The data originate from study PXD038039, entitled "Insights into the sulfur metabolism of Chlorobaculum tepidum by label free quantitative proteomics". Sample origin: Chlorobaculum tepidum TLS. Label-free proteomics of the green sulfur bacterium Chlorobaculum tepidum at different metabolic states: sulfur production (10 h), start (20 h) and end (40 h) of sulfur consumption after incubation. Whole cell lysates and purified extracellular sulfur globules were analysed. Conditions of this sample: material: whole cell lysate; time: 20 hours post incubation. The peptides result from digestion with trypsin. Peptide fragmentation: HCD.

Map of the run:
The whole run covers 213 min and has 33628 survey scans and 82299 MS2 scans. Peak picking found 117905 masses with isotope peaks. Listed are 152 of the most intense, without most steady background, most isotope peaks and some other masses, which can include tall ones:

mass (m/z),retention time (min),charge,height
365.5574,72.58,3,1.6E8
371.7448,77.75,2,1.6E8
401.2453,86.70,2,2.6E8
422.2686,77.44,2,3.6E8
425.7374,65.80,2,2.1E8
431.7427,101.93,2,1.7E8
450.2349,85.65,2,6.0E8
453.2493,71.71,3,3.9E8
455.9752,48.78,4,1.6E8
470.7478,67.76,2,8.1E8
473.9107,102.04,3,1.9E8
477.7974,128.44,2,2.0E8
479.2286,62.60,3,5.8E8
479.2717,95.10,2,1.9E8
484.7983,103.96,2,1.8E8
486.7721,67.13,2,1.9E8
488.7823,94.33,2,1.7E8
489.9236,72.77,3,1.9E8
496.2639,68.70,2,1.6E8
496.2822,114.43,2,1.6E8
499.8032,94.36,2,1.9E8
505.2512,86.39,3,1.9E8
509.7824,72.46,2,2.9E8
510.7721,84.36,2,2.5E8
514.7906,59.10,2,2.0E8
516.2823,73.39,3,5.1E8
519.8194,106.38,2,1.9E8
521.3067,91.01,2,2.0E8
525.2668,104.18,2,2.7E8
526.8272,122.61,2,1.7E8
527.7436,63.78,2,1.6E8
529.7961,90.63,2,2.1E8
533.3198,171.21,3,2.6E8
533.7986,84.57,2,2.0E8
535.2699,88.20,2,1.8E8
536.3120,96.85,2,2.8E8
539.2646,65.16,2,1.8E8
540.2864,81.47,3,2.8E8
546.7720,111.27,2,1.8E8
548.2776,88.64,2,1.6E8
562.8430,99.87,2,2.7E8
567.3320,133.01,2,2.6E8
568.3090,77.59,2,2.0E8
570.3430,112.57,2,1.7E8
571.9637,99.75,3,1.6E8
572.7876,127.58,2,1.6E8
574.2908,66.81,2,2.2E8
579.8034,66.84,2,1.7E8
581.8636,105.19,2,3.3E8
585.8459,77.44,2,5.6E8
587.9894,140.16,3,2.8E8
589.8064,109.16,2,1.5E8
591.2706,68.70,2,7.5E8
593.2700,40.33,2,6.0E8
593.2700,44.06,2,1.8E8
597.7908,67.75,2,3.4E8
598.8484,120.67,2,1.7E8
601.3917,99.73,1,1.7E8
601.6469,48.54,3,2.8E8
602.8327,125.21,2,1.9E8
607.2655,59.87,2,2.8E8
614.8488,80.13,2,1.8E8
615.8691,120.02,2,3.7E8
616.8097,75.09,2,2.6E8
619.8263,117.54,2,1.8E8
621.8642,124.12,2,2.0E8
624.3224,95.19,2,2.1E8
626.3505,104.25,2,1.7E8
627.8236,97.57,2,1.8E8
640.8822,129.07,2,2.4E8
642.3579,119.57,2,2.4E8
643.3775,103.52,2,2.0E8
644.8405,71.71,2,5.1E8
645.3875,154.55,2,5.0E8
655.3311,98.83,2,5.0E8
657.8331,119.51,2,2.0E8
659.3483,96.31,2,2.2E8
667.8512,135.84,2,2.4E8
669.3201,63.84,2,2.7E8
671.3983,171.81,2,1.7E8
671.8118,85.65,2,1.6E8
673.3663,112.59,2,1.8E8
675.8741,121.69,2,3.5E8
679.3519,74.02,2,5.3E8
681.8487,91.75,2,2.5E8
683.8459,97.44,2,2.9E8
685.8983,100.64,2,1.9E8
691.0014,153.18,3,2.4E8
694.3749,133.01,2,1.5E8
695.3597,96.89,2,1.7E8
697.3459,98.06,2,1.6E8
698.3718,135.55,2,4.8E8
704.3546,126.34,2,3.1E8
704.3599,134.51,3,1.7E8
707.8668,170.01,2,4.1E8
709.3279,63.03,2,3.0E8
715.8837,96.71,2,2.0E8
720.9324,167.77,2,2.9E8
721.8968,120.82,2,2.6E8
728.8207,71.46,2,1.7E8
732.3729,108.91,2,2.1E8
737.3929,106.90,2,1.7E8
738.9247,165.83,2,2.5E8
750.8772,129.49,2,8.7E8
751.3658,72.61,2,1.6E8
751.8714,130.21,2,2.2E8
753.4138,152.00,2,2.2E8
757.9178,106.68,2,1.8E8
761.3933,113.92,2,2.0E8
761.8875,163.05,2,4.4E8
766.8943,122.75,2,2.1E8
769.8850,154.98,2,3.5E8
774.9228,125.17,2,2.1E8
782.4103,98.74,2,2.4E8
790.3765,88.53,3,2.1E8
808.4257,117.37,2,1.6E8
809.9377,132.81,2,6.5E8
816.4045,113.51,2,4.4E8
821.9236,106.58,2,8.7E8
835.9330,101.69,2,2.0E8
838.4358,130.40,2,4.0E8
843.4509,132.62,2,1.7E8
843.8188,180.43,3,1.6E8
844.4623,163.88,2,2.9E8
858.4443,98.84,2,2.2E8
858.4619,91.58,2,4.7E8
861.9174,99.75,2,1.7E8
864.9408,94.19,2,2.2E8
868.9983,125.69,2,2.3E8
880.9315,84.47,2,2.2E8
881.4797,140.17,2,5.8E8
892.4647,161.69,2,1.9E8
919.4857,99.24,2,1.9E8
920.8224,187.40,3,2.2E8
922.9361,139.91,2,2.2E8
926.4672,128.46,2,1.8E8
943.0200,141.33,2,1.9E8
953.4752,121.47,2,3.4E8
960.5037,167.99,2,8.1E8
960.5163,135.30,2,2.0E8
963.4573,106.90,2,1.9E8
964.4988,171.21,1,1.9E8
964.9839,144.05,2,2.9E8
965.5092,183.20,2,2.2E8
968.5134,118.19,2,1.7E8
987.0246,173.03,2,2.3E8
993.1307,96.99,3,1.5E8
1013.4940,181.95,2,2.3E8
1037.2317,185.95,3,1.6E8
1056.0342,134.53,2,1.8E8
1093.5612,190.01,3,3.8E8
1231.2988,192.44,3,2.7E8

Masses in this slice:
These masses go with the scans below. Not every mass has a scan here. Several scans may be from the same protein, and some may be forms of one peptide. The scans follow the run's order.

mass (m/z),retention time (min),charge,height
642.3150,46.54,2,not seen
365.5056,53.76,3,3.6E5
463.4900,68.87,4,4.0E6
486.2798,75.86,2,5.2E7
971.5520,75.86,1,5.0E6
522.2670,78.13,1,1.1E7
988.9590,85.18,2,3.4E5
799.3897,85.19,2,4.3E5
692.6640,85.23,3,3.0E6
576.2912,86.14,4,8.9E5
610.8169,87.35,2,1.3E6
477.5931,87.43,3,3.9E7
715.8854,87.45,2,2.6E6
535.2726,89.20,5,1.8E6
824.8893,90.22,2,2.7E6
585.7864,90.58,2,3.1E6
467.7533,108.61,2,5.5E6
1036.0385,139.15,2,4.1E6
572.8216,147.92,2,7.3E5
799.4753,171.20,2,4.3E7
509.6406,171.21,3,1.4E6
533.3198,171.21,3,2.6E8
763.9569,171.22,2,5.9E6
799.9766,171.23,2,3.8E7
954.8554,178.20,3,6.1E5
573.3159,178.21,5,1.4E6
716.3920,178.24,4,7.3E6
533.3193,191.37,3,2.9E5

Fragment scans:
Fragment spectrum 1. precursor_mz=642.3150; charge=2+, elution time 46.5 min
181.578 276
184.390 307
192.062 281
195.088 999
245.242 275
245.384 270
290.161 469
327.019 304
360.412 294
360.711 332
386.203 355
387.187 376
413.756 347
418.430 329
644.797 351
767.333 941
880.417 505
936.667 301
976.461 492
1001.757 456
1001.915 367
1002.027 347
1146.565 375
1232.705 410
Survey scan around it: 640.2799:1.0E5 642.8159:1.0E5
First choice: HGLSDEQIQEK
Conf.: 0.99
Protein: S-adenosylmethionine synthase (metK, Q8KEG7)
Peak annotations: b2 at 195.088; b3-18 at 290.161; y3-18 at 386.203; y3-17 at 387.187; b7 at 767.333; b8 at 880.417; y8 at 976.461; y10 at 1146.565

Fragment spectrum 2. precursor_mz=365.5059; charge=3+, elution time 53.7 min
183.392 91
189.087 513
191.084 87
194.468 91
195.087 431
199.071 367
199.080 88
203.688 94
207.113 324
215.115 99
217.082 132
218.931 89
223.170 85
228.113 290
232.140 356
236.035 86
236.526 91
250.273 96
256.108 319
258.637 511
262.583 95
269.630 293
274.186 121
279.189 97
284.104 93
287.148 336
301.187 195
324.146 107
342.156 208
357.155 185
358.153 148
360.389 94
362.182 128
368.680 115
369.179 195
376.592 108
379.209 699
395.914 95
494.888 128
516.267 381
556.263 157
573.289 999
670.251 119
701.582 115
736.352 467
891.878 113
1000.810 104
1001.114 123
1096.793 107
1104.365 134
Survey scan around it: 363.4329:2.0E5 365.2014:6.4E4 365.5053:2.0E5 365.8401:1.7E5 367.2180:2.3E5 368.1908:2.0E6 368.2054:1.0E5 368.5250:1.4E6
First choice: DTAAYGHFGR
Conf.: 0.99
Protein: S-adenosylmethionine synthase (metK, Q8KEG7)
Peak annotations: a2 at 189.087; internal GH at 195.087; b2-18 at 199.071; y2-17 at 215.115; b2 at 217.082; y2 at 232.140; y4(2+) at 258.637; y5(2+) at 287.148; internal GHF at 342.156; internal YGH at 358.153; y3-17 at 362.182; y6(2+) at 368.680; y3 at 379.209; y4 at 516.267; y5-17 at 556.263; y5 at 573.289; y6 at 736.352

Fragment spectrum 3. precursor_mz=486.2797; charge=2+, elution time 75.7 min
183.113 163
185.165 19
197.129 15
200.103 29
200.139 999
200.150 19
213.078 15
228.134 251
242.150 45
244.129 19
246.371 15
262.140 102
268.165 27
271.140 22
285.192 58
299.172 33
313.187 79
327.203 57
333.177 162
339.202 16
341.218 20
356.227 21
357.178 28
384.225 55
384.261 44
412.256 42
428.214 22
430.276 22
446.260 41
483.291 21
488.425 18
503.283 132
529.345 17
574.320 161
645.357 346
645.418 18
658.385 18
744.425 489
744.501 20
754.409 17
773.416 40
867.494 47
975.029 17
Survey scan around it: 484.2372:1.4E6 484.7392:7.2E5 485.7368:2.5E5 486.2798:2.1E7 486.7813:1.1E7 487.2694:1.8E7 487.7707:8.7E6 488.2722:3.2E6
First choice: NIVAAGLADK
Conf.: 0.99
Protein: S-adenosylmethionine synthase (metK, Q8KEG7)
Peak annotations: internal AAG at 200.103; a2 at 200.139; b2 at 228.134; internal VAA at 242.150; y2-18 at 244.129; y2 at 262.140; internal VAAG at 299.172; internal AAGL at 313.187; b3 at 327.203; y3 at 333.177; internal GLAD at 357.178; y4 at 446.260; y5 at 503.283; y6 at 574.320; y7 at 645.357; y8 at 744.425
Apparently also in the isolation window: SLDEVGVVR (2+, m/z 487.27): y4 at 430.276; y5 at 529.345; y6 at 658.385; y7 at 773.416

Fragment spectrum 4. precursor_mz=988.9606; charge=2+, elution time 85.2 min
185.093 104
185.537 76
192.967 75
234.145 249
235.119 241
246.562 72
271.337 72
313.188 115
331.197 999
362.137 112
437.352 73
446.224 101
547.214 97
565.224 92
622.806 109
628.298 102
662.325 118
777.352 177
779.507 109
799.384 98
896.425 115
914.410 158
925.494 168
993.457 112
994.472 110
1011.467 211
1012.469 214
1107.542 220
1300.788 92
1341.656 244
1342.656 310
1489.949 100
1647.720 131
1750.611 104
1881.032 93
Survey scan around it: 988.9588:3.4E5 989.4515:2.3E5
First choice: DTYGGAAPHGGGAFSGKDPSK
Conf.: 0.90
Protein: S-adenosylmethionine synthase (metK, Q8KEG7)
Peak annotations: internal PS at 185.093; y2 at 234.145; internal PH at 235.119; y3-18 at 313.188; y3 at 331.197; b3-18 at 362.137; y4 at 446.224; b6-18 at 547.214; b6 at 565.224; y13(2+) at 622.806; y14-18(2+) at 662.325; y18(2+) at 799.384; y12 at 1107.542; y14 at 1341.656; y14+i at 1342.656

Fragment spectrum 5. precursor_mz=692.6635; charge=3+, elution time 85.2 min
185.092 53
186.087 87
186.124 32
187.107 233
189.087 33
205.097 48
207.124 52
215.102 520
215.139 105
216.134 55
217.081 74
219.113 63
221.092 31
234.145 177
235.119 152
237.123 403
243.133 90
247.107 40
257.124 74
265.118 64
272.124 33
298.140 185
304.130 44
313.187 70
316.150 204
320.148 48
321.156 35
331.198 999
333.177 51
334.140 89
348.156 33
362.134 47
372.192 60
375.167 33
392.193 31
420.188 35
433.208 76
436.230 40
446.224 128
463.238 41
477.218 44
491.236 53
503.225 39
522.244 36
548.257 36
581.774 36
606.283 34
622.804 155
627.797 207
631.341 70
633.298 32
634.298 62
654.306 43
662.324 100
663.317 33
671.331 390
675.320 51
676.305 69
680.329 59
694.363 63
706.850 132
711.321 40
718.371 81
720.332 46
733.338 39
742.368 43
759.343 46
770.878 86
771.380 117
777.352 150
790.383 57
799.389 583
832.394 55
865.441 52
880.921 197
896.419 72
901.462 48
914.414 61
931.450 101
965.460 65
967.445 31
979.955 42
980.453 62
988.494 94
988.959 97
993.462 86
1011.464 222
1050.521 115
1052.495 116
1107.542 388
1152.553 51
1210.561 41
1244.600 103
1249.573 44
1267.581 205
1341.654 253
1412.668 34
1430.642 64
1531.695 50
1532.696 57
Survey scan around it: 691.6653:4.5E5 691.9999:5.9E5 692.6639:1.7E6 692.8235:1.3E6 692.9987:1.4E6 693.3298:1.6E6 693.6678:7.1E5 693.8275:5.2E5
Against scan 4, this peptide measures about 99.06 Da heavier. Recurring here: that scan's y2, y3, y4, y12, y13(2+), y14 and y18(2+).
First choice: VDTYGGAAPHGGGAFSGKDPSK
Conf.: 0.99
Protein: S-adenosylmethionine synthase (metK, Q8KEG7)
Peak annotations: internal PS at 185.092; internal GGA at 186.087; internal GK at 186.124; a2 at 187.107; internal DT-28 at 189.087; internal PH-28 at 207.124; b2 at 215.102; y2-18 at 216.134; internal DT at 217.081; internal AF at 219.113; internal YG at 221.092; y2 at 234.145; internal PH at 235.119; internal TY-28 at 237.123; internal TY-18 at 247.107; internal GGAA at 257.124; internal TY at 265.118; b3-18 at 298.140; y3-18 at 313.187; b3 at 316.150; y3 at 331.198; y4 at 446.224; internal PHGGGA at 477.218; y13(2+) at 622.804; y6 at 631.341; y14-18(2+) at 662.324; y14(2+) at 671.331; y15(2+) at 706.850; y7 at 718.371; y16(2+) at 742.368; y17(2+) at 770.878; y17(2+)+i at 771.380; y18-18(2+) at 790.383; y18(2+) at 799.389; y8 at 865.441; y19(2+) at 880.921; y20(2+) at 931.450; y21-18(2+) at 979.955; y21-17(2+) at 980.453; y21(2+) at 988.959; y11 at 1050.521; y12 at 1107.542; y13 at 1244.600; y14 at 1341.654

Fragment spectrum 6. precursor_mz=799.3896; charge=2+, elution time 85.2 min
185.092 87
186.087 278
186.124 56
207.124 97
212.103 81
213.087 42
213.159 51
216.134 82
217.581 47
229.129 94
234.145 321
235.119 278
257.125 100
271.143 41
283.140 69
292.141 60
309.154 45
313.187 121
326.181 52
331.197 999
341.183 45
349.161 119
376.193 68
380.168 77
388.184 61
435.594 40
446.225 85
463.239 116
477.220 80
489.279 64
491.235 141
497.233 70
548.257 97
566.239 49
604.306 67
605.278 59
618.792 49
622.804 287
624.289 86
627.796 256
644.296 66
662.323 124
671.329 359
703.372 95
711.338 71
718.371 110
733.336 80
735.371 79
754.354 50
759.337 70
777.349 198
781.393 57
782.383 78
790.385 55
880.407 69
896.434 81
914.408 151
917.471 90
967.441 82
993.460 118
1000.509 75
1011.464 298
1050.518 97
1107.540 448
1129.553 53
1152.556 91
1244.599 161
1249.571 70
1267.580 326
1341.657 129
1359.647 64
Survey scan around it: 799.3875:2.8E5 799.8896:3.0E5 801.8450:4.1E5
Against scan 4, the neutral mass is about 379.14 Da lighter. The two peak together, so the shorter may have broken off the longer in the ion source. Recurring here: that scan's y2, y3, y4, y12, y13(2+) and y14. Shifted by that mass: scan 4's b6 to 186.087 (b3 here).
First choice: GGAAPHGGGAFSGKDPSK
Conf.: 0.99
Protein: S-adenosylmethionine synthase (metK, Q8KEG7)
Peak annotations: internal PS at 185.092; b3 at 186.087; internal GK at 186.124; internal PH-28 at 207.124; internal DP at 213.087; y2-18 at 216.134; a4 at 229.129; y2 at 234.145; internal PH at 235.119; b4 at 257.125; internal PHG at 292.141; y3-18 at 313.187; y3 at 331.197; internal KDP at 341.183; internal PHGG at 349.161; internal SGKD at 388.184; y4 at 446.225; a6 at 463.239; internal PHGGGA at 477.220; b6 at 491.235; b7 at 548.257; b8 at 605.278; y13(2+) at 622.804; y14-18(2+) at 662.323; y14(2+) at 671.329; y7 at 718.371; b10 at 733.336; parent-18(2+) at 790.385; b11 at 880.407; b12 at 967.441; y11 at 1050.518; y12 at 1107.540; b14 at 1152.556; y13 at 1244.599; b15-18 at 1249.571; b15 at 1267.580; y14 at 1341.657

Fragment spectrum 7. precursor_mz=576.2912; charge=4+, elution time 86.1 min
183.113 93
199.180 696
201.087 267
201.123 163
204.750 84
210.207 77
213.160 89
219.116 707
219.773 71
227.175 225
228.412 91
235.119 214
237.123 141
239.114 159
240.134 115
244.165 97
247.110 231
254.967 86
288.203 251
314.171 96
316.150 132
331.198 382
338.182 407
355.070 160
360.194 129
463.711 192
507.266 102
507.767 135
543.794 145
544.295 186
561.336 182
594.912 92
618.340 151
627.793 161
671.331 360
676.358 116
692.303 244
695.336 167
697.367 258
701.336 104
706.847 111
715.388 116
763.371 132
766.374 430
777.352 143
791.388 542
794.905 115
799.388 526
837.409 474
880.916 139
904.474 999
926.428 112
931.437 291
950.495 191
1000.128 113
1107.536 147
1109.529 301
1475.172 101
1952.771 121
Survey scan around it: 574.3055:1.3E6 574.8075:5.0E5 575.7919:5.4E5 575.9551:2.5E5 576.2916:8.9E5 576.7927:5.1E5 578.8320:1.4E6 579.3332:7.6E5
Compared with scan 5, the neutral mass is about 226.17 Da heavier. Shared peaks include that scan's y3, y12, y14(2+), y15(2+), y18(2+), y19(2+) and y20(2+).
First choice: IIVDTYGGAAPHGGGAFSGKDPSK
Conf.: 0.90
Protein: S-adenosylmethionine synthase (metK, Q8KEG7)
Peak annotations: a2 at 199.180; b2 at 227.175; internal AAP at 240.134; y3-17 at 314.171; internal VDT at 316.150; y3 at 331.198; y14(2+) at 671.331; y7-17 at 701.336; y15(2+) at 706.847; y18(2+) at 799.388; y19(2+) at 880.916; y20(2+) at 931.437; y12 at 1107.536
Apparently also in the isolation window: AELAAEYDLR (2+, m/z 575.79): b2 at 201.087; y2 at 288.203; y5 at 695.336; y6 at 766.374; y7 at 837.409; y8 at 950.495

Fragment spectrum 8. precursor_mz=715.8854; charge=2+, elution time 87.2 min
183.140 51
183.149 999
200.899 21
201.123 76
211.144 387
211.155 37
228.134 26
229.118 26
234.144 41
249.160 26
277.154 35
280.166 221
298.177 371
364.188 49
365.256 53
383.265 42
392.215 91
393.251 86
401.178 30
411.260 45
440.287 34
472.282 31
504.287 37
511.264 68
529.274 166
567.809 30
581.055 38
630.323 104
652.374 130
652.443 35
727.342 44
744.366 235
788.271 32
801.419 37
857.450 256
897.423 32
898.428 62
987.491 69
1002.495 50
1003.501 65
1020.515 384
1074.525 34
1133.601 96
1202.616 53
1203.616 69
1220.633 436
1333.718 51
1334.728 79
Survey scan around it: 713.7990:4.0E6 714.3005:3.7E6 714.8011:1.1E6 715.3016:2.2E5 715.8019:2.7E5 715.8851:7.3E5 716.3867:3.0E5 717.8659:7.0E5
First choice: PISIYINTHGTSK
Conf.: 0.99
Protein: S-adenosylmethionine synthase (metK, Q8KEG7)
Peak annotations: a2 at 183.149; internal IS at 201.123; b2 at 211.144; internal IN at 228.134; y2 at 234.144; internal IY-28 at 249.160; internal IY at 277.154; b3-18 at 280.166; b3 at 298.177; internal SIY at 364.188; a4 at 383.265; y4 at 392.215; b4-18 at 393.251; b4 at 411.260; y5-18 at 511.264; y5 at 529.274; y6 at 630.323; y7-17 at 727.342; y7 at 744.366; y8 at 857.450; y9-18 at 1002.495; y9 at 1020.515; y10 at 1133.601; y11-18 at 1202.616; y11-18+i at 1203.616; y11 at 1220.633; y12 at 1333.718; y12+i at 1334.728

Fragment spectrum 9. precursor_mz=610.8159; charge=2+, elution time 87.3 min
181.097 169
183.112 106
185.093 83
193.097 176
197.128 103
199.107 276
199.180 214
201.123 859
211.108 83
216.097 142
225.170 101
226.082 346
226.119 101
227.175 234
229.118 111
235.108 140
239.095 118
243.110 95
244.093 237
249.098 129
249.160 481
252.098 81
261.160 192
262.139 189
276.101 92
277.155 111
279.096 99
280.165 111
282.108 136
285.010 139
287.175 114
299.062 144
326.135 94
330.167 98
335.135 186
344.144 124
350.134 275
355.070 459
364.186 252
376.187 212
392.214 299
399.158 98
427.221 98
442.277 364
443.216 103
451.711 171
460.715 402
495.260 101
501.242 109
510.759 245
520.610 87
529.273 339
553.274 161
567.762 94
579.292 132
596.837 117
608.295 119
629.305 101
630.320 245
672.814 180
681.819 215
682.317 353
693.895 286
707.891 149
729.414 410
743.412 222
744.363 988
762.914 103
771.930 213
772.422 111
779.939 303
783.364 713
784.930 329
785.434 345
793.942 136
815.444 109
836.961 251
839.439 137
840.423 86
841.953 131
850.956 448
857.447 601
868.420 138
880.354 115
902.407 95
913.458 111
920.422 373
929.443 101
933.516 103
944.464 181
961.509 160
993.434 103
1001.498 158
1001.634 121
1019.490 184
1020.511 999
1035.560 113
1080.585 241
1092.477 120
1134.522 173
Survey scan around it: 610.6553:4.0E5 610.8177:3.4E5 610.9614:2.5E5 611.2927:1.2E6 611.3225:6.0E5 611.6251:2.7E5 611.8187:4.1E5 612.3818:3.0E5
Compared with scan 8, the neutral mass is about 210.14 Da lighter. Recurring here: scan 8's y4, y5, y6, y7, y8 and y9. Moved by the same mass: that scan's b4 to 201.123 (b2 here).
First choice: SIYINTHGTSK
Conf.: 0.99
Protein: S-adenosylmethionine synthase (metK, Q8KEG7)
Peak annotations: b2-18 at 183.112; b2 at 201.123; b3 at 364.186; y4 at 392.214; y9(2+) at 510.759; y5 at 529.273; y6 at 630.320; y7 at 744.363; y8-18 at 839.439; y8-17 at 840.423; y8 at 857.447; y9 at 1020.511

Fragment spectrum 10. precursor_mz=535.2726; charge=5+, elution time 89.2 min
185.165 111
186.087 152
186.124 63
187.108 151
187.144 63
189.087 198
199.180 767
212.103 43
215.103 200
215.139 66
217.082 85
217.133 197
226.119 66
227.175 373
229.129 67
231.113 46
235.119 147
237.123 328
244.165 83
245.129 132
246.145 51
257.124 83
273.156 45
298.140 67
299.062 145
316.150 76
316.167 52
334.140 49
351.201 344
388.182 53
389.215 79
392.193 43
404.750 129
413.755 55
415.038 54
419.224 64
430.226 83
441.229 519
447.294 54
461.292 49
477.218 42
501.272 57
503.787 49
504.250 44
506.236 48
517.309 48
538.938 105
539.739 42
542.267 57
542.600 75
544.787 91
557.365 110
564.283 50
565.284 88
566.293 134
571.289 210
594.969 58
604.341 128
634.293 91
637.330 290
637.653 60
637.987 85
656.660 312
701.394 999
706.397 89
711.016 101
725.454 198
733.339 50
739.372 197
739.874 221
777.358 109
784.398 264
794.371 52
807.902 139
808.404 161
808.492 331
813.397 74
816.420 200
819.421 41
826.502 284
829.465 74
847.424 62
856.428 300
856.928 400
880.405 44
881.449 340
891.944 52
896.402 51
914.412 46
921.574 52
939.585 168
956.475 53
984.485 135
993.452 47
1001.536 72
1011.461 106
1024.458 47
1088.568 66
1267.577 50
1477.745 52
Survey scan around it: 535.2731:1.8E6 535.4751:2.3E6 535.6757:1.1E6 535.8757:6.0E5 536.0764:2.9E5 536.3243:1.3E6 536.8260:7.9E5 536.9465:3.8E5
Relative to scan 7, this peptide measures about 370.19 Da heavier. Shared peaks include scan 7's b2. Moved by the same mass, divided by the ion's charge: that scan's y3 to 701.394 (y6 here), y12 to 1477.745 (y15 here), y14(2+) to 856.428 (y17(2+) here), y15(2+) to 891.944 (y18(2+) here), y18(2+) to 984.485 (y21(2+) here).
First choice: IIVDTYGGAAPHGGGAFSGKDPSKVDR
Conf.: 0.99
Protein: S-adenosylmethionine synthase (metK, Q8KEG7)
Peak annotations: internal GGA at 186.087; a2 at 199.180; b2 at 227.175; internal GGAA at 257.124; internal SGK at 273.156; internal VDT-18 at 298.140; internal VDT at 316.150; y6(2+) at 351.201; internal SGKD at 388.182; y3 at 389.215; internal SKVD at 430.226; internal PHGGGA at 477.218; y9(2+) at 501.272; y4 at 517.309; y16(3+) at 538.938; y10(2+) at 544.787; y17(3+) at 571.289; y18(3+) at 594.969; y5 at 604.341; y20(3+) at 637.653; y20(3+)+i at 637.987; y21(3+) at 656.660; y6 at 701.394; y22(3+) at 711.016; y15(2+) at 739.372; y15(2+)+i at 739.874; y16(2+) at 807.902; y16(2+)+i at 808.404; y7 at 816.420; b8 at 819.421; y17-18(2+) at 847.424; y17(2+) at 856.428; y17(2+)+i at 856.928; y18(2+) at 891.944; y21(2+) at 984.485; y9 at 1001.536; y10 at 1088.568; y15 at 1477.745

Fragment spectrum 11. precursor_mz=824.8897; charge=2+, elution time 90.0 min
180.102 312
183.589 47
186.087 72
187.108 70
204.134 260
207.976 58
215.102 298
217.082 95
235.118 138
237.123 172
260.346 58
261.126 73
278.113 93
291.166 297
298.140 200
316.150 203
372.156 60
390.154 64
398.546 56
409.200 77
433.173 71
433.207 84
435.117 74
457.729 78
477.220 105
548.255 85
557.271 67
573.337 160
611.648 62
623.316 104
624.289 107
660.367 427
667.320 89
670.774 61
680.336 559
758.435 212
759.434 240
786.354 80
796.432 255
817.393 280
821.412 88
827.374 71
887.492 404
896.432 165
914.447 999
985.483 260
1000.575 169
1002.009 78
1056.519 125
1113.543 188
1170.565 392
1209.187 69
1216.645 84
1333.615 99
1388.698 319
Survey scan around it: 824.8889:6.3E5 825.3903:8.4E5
Against scan 5, the neutral mass is about 427.20 Da lighter. Shared peaks include scan 5's b2 and b3. Moved by the same mass: that scan's y6 to 204.134 (y2 here), y7 to 291.166 (y3 here), y11 to 623.316 (y7 here), y12 to 680.336 (y8 here), y13 to 817.393 (y9 here).
First choice: VDTYGGAAPHGGGAFSGK
Conf.: 0.99
Protein: S-adenosylmethionine synthase (metK, Q8KEG7)
Peak annotations: internal GGA at 186.087; a2 at 187.108; y2 at 204.134; b2 at 215.102; internal DT at 217.082; internal PH at 235.118; internal YGG at 278.113; y3 at 291.166; b3-18 at 298.140; b3 at 316.150; y9(2+) at 409.200; y10(2+) at 457.729; internal PHGGGA at 477.220; y13(2+) at 557.271; y7 at 623.316; y15(2+) at 667.320; y8 at 680.336; y9 at 817.393; y10-18 at 896.432; y10 at 914.447; y11 at 985.483; y12 at 1056.519; y13 at 1113.543; y14 at 1170.565; y15 at 1333.615

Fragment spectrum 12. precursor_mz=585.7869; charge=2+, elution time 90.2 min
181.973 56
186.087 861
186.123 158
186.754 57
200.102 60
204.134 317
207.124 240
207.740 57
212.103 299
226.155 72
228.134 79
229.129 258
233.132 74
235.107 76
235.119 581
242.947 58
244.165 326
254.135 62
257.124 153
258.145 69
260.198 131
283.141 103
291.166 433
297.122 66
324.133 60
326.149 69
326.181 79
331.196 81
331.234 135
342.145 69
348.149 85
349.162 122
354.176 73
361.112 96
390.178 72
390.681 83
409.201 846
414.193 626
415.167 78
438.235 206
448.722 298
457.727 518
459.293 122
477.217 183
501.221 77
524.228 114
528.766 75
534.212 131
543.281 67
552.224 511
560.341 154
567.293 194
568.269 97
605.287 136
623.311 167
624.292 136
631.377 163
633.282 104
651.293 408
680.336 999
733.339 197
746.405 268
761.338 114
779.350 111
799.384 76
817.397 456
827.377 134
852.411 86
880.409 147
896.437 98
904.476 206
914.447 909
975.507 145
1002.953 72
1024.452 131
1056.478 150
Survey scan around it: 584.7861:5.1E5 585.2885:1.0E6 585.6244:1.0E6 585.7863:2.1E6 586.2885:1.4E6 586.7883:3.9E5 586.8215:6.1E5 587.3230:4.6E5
Relative to scan 6, this peptide measures about 427.21 Da lighter. Recurring here: that scan's b3, b4, b10 and b11. Shifted by that mass, divided by the ion's charge: scan 6's y7 to 291.166 (y3 here), y11 to 623.311 (y7 here), y12 to 680.336 (y8 here), y13 to 817.397 (y9 here), y13(2+) to 409.201 (y9(2+) here).
First choice: GGAAPHGGGAFSGK
Conf.: 0.99
Protein: S-adenosylmethionine synthase (metK, Q8KEG7)
Peak annotations: b3 at 186.087; y2-18 at 186.123; internal GAA at 200.102; y2 at 204.134; internal PH-28 at 207.124; a4 at 229.129; internal FS at 235.107; internal PH at 235.119; b4 at 257.124; y3 at 291.166; a5 at 326.181; internal PHGG at 349.162; b5 at 354.176; y9(2+) at 409.201; y4 at 438.235; y10-18(2+) at 448.722; y10(2+) at 457.727; internal PHGGGA at 477.217; y12(2+) at 528.766; y7 at 623.311; y8 at 680.336; b10 at 733.339; y9-18 at 799.384; y9 at 817.397; a11 at 852.411; b11 at 880.409; y10-18 at 896.437; y10 at 914.447; b13 at 1024.452

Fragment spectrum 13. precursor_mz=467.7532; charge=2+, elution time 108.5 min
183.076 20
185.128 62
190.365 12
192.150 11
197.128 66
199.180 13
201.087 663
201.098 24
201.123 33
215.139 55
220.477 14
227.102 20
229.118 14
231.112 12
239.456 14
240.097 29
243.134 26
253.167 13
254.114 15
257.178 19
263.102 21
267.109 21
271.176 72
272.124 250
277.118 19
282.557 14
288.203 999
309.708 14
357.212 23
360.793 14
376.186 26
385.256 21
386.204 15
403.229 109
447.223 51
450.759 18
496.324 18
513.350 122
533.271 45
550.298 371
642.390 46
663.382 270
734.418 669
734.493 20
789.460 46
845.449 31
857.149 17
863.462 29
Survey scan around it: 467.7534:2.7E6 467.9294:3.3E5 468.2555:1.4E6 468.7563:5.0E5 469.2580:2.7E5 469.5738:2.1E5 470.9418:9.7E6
First choice: AEAIFDLR
Conf.: 0.99
Protein: S-adenosylmethionine synthase (metK, Q8KEG7)
Peak annotations: b2-18 at 183.076; internal AI at 185.128; b2 at 201.087; internal DL-28 at 201.123; internal DL at 229.118; b3-18 at 254.114; internal FD at 263.102; y2-17 at 271.176; b3 at 272.124; y2 at 288.203; internal IFD at 376.186; y3-17 at 386.204; y3 at 403.229; internal AIFD at 447.223; y4-17 at 533.271; y4 at 550.298; y5 at 663.382; y6 at 734.418; y7-18 at 845.449; y7 at 863.462

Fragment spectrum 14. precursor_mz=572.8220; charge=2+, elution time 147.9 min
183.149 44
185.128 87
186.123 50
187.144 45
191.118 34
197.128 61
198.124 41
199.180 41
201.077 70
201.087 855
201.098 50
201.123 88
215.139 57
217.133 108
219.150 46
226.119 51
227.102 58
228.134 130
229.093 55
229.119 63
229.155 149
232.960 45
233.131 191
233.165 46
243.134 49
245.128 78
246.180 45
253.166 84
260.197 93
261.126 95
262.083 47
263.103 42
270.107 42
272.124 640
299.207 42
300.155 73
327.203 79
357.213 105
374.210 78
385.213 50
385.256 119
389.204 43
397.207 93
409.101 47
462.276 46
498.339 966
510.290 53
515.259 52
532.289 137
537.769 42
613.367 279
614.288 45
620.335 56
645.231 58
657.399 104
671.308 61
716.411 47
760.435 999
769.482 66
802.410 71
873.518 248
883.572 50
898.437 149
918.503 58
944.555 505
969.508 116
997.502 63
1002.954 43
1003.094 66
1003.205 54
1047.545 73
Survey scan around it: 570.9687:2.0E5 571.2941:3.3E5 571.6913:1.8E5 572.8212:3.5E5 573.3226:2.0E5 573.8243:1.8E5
Relative to scan 13, the neutral mass is about 210.14 Da heavier. Shared peaks include that scan's b2 and b3. Moved by the same mass: scan 13's y2 to 498.339 (y4 here), y3 to 613.367 (y5 here), y4 to 760.435 (y6 here), y5 to 873.518 (y7 here), y6 to 944.555 (y8 here).
First choice: AEAIFDLRPL
Conf.: 0.99
Protein: S-adenosylmethionine synthase (metK, Q8KEG7)
Peak annotations: internal AI at 185.128; b2 at 201.087; internal DL-28 at 201.123; internal DL at 229.119; y2 at 229.155; internal FD at 263.103; b3 at 272.124; y3 at 385.256; y4 at 498.339; internal FDLR at 532.289; y5 at 613.367; y6 at 760.435; y7 at 873.518; y8 at 944.555

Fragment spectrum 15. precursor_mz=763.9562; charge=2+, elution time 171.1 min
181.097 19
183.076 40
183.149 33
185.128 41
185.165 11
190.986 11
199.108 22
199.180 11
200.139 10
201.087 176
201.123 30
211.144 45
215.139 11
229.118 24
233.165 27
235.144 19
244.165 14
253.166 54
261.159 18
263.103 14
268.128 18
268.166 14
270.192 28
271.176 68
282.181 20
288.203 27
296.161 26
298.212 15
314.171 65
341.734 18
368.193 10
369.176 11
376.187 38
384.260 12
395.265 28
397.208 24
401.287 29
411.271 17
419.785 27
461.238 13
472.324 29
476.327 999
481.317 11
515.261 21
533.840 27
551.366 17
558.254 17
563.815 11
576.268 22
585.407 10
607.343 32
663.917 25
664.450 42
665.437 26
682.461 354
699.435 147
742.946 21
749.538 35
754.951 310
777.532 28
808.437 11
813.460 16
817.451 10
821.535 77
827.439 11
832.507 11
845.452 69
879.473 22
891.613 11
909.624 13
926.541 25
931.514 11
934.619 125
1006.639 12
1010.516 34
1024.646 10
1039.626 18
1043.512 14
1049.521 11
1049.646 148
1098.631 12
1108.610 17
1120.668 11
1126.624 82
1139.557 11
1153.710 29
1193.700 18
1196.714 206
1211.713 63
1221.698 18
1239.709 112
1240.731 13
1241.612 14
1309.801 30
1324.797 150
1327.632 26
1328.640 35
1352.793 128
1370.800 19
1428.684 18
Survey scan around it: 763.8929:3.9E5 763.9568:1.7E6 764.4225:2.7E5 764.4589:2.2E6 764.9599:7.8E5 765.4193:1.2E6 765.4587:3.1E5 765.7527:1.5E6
First choice: EAIFDLRPLAIIR
Conf.: 0.99
Protein: S-adenosylmethionine synthase (metK, Q8KEG7)
Peak annotations: b2-18 at 183.076; internal PL-28 at 183.149; internal AI at 185.128; b2 at 201.087; internal DL-28 at 201.123; internal PL at 211.144; internal DL at 229.118; internal IF-28 at 233.165; internal IF at 261.159; internal FD at 263.103; y2-18 at 270.192; y2-17 at 271.176; internal PLA at 282.181; y2 at 288.203; b3-18 at 296.161; internal LAI at 298.212; b3 at 314.171; y6(2+) at 341.734; internal IFD at 376.187; y3-17 at 384.260; internal PLAI at 395.265; y3 at 401.287; y7-17(2+) at 411.271; y7(2+) at 419.785; b4 at 461.238; y4 at 472.324; y8(2+) at 476.327; y9(2+) at 533.840; b5-18 at 558.254; b10(2+) at 563.815; b5 at 576.268; y5 at 585.407; y11(2+) at 663.917; y6-17 at 665.437; y6 at 682.461; y12(2+) at 699.435; parent-18(2+) at 754.951; a7 at 817.451; y7-17 at 821.535; b7-18 at 827.439; b7 at 845.452; y8-17 at 934.619; y9-17 at 1049.646; a10 at 1098.631; b10-18 at 1108.610; b10 at 1126.624; y10-17 at 1196.714; a11 at 1211.713; b11-18 at 1221.698; b11 at 1239.709; y11-17 at 1309.801; a12 at 1324.797; b12 at 1352.793

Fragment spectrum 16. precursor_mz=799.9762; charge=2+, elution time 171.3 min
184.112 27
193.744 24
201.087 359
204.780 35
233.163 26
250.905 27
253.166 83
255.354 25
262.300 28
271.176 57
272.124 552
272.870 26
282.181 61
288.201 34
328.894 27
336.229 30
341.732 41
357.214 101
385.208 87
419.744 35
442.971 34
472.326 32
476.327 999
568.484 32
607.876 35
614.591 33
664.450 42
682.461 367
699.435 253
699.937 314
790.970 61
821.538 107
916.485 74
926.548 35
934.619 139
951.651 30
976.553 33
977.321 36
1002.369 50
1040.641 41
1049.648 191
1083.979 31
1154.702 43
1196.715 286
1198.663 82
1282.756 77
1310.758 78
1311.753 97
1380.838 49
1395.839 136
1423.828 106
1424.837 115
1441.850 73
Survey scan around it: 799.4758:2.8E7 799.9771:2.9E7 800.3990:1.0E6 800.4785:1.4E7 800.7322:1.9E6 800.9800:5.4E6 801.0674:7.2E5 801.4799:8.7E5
First choice: AEAIFDLRPLAIIR with an M+1 precursor
Conf.: 0.99
Protein: S-adenosylmethionine synthase (metK, Q8KEG7)
Peak annotations: b2 at 201.087; y2-17 at 271.176; b3 at 272.124; internal PLA at 282.181; y2 at 288.201; a4 at 357.214; b4 at 385.208; y4 at 472.326; y8(2+) at 476.327; y6 at 682.461; y12(2+) at 699.435; y12(2+)+i at 699.937; y7-17 at 821.538; b8 at 916.485; y8-17 at 934.619; y8 at 951.651; y9-17 at 1049.648; y10-17 at 1196.715; y12-17 at 1380.838; a13 at 1395.839; b13 at 1423.828; b13+i at 1424.837

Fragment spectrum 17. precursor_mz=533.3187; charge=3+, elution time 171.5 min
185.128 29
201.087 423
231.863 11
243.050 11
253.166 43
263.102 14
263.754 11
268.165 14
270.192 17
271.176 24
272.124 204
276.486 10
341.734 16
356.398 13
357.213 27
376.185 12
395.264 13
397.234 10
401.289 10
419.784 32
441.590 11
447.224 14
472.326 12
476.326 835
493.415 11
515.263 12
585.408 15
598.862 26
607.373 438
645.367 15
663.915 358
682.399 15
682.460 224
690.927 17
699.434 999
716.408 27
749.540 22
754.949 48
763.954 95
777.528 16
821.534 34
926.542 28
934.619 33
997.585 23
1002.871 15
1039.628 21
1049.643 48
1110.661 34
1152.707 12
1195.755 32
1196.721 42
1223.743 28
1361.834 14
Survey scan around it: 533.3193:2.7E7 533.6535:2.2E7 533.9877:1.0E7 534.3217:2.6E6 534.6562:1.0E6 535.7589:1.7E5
Against scan 15, this peptide measures about 71.04 Da heavier. The two peak together, so the shorter may have broken off the longer in the ion source. Recurring here: scan 15's y4, y5, y6, y6(2+), y7(2+), y8(2+), y11(2+) and y12(2+). Shifted by that mass: scan 15's b2 to 272.124 (b3 here).
First choice: AEAIFDLRPLAIIR
Conf.: 0.99
Protein: S-adenosylmethionine synthase (metK, Q8KEG7)
Peak annotations: internal AI at 185.128; b2 at 201.087; internal FD at 263.102; y2-18 at 270.192; y2-17 at 271.176; b3 at 272.124; y6(2+) at 341.734; internal IFD at 376.185; internal PLAI at 395.264; y3 at 401.289; y7(2+) at 419.784; internal AIFD at 447.224; y4 at 472.326; y8(2+) at 476.326; y5 at 585.408; y10-17(2+) at 598.862; y10(2+) at 607.373; y11(2+) at 663.915; y6 at 682.460; y12-17(2+) at 690.927; y12(2+) at 699.434; y13-18(2+) at 754.949; y13(2+) at 763.954; y7-17 at 821.534; y8-17 at 934.619; y9-17 at 1049.643; y10-17 at 1196.721

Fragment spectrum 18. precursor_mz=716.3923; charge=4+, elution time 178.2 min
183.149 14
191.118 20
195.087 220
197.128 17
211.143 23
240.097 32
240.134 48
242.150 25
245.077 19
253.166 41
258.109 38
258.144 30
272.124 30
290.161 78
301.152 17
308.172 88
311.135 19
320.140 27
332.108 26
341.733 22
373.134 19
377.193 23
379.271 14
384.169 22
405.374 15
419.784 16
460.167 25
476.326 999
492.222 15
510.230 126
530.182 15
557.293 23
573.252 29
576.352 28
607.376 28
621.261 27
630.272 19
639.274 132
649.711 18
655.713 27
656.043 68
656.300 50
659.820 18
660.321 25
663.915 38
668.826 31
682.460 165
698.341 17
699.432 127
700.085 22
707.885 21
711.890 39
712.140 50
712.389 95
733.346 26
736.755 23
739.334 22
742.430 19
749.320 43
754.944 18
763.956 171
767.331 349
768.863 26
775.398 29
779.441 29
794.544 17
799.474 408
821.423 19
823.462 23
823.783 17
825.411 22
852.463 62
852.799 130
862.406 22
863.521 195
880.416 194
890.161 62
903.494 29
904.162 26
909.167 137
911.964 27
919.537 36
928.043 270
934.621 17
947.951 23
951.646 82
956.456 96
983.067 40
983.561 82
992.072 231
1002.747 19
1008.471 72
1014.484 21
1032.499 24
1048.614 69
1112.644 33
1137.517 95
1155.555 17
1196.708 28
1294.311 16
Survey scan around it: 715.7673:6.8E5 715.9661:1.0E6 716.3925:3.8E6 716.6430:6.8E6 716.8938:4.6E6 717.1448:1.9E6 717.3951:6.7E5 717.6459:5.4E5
Relative to scan 17, this peptide measures about 1264.61 Da heavier. Recurring here: scan 17's y6, y6(2+), y7(2+), y8(2+), y10(2+), y11(2+), y12(2+) and y13(2+).
First choice: HGLSDEQIQEKAEAIFDLRPLAIIR
Conf.: 0.99
Protein: S-adenosylmethionine synthase (metK, Q8KEG7)
Peak annotations: internal PL-28 at 183.149; b2 at 195.087; internal PL at 211.143; internal EQ-18 at 240.097; internal EK-18 at 240.134; internal QI at 242.150; internal DE at 245.077; internal EQ at 258.109; internal EK at 258.144; internal AEA at 272.124; b3-18 at 290.161; b3 at 308.172; b6-18(2+) at 311.135; b6(2+) at 320.140; internal SDE at 332.108; y6(2+) at 341.733; internal DEQ at 373.134; b4-18 at 377.193; b7(2+) at 384.169; y7(2+) at 419.784; internal SDEQ at 460.167; y8(2+) at 476.326; b5-18 at 492.222; b5 at 510.230; y10(2+) at 607.376; b6-18 at 621.261; b6 at 639.274; b12-18(2+) at 659.820; b12-17(2+) at 660.321; y11(2+) at 663.915; b12(2+) at 668.826; y6 at 682.460; y12(2+) at 699.432; parent-18(4+) at 711.890; parent-17(4+) at 712.140; parent-17(4+)+i at 712.389; b13(2+) at 733.346; a7 at 739.334; b7-18 at 749.320; y13-18(2+) at 754.944; y13(2+) at 763.956; b7 at 767.331; b14(2+) at 768.863; y14(2+) at 799.474; b22(3+) at 821.423; y21(3+) at 823.462; b15(2+) at 825.411; y22(3+) at 852.463; y22(3+)+i at 852.799; b8-18 at 862.406; y15(2+) at 863.521; b8 at 880.416; y23(3+) at 890.161; y24(3+) at 909.167; y16-17(2+) at 919.537; y16(2+) at 928.043; y8-17 at 934.621; b17-17(2+) at 947.951; y8 at 951.646; b17(2+) at 956.456; y17-18(2+) at 983.067; y17-17(2+) at 983.561; y17(2+) at 992.072; b9 at 1008.471; y18(2+) at 1048.614; y19(2+) at 1112.644; b10 at 1137.517; y10-17 at 1196.708

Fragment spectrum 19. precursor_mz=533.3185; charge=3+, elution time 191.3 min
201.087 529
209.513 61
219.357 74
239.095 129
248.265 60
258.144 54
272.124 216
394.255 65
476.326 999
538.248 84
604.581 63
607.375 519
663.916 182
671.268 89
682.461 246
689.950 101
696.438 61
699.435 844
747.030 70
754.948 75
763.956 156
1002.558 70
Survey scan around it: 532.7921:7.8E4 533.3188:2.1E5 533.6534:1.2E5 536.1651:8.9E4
Same precursor as scan 17, but 20 min later. Recurring here: that scan's b2, b3, y6, y8(2+), y10(2+), y11(2+), y12(2+) and y13(2+).
First choice: AEAIFDLRPLAIIR
Conf.: 0.90
Protein: S-adenosylmethionine synthase (metK, Q8KEG7)
Peak annotations: b2 at 201.087; b3 at 272.124; y8(2+) at 476.326; y10(2+) at 607.375; y11(2+) at 663.916; y6 at 682.461; y12(2+) at 699.435; y13-18(2+) at 754.948; y13(2+) at 763.956

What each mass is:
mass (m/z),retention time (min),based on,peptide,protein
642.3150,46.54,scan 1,HGLSDEQIQEK,metK
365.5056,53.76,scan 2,DTAAYGHFGR,metK
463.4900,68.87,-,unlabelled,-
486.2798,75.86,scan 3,NIVAAGLADK,metK
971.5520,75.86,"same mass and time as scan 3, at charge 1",NIVAAGLADK,metK
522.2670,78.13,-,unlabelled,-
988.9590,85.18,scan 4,DTYGGAAPHGGGAFSGKDPSK,metK
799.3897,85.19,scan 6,GGAAPHGGGAFSGKDPSK,metK
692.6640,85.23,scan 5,VDTYGGAAPHGGGAFSGKDPSK,metK
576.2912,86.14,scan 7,IIVDTYGGAAPHGGGAFSGKDPSK,metK
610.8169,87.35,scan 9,SIYINTHGTSK,metK
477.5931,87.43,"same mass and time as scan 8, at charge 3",PISIYINTHGTSK,metK
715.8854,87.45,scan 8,PISIYINTHGTSK,metK
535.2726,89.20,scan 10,IIVDTYGGAAPHGGGAFSGKDPSKVDR,metK
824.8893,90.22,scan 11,VDTYGGAAPHGGGAFSGK,metK
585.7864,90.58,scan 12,GGAAPHGGGAFSGK,metK
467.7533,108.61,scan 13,AEAIFDLR,metK
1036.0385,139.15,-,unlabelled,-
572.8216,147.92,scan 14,AEAIFDLRPL,metK
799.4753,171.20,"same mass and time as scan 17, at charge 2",AEAIFDLRPLAIIR,metK
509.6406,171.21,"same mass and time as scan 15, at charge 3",EAIFDLRPLAIIR,metK
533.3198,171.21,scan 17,AEAIFDLRPLAIIR,metK
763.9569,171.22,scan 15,EAIFDLRPLAIIR,metK
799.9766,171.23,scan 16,AEAIFDLRPLAIIR with an M+1 precursor,metK
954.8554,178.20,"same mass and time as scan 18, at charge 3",HGLSDEQIQEKAEAIFDLRPLAIIR,metK
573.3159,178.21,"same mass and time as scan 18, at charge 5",HGLSDEQIQEKAEAIFDLRPLAIIR,metK
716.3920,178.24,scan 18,HGLSDEQIQEKAEAIFDLRPLAIIR,metK
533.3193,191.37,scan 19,AEAIFDLRPLAIIR,metK

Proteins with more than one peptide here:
- Scans 1, 2, 3, 4, 5, 6, 7, 8, 9, 10, 11, 12, 13, 14, 15, 16, 17, 18 and 19: 17 peptides of S-adenosylmethionine synthase (metK, Q8KEG7). These scans cover residues 263-289, 301-310, 324-361 and 375-384 of its 404 residues.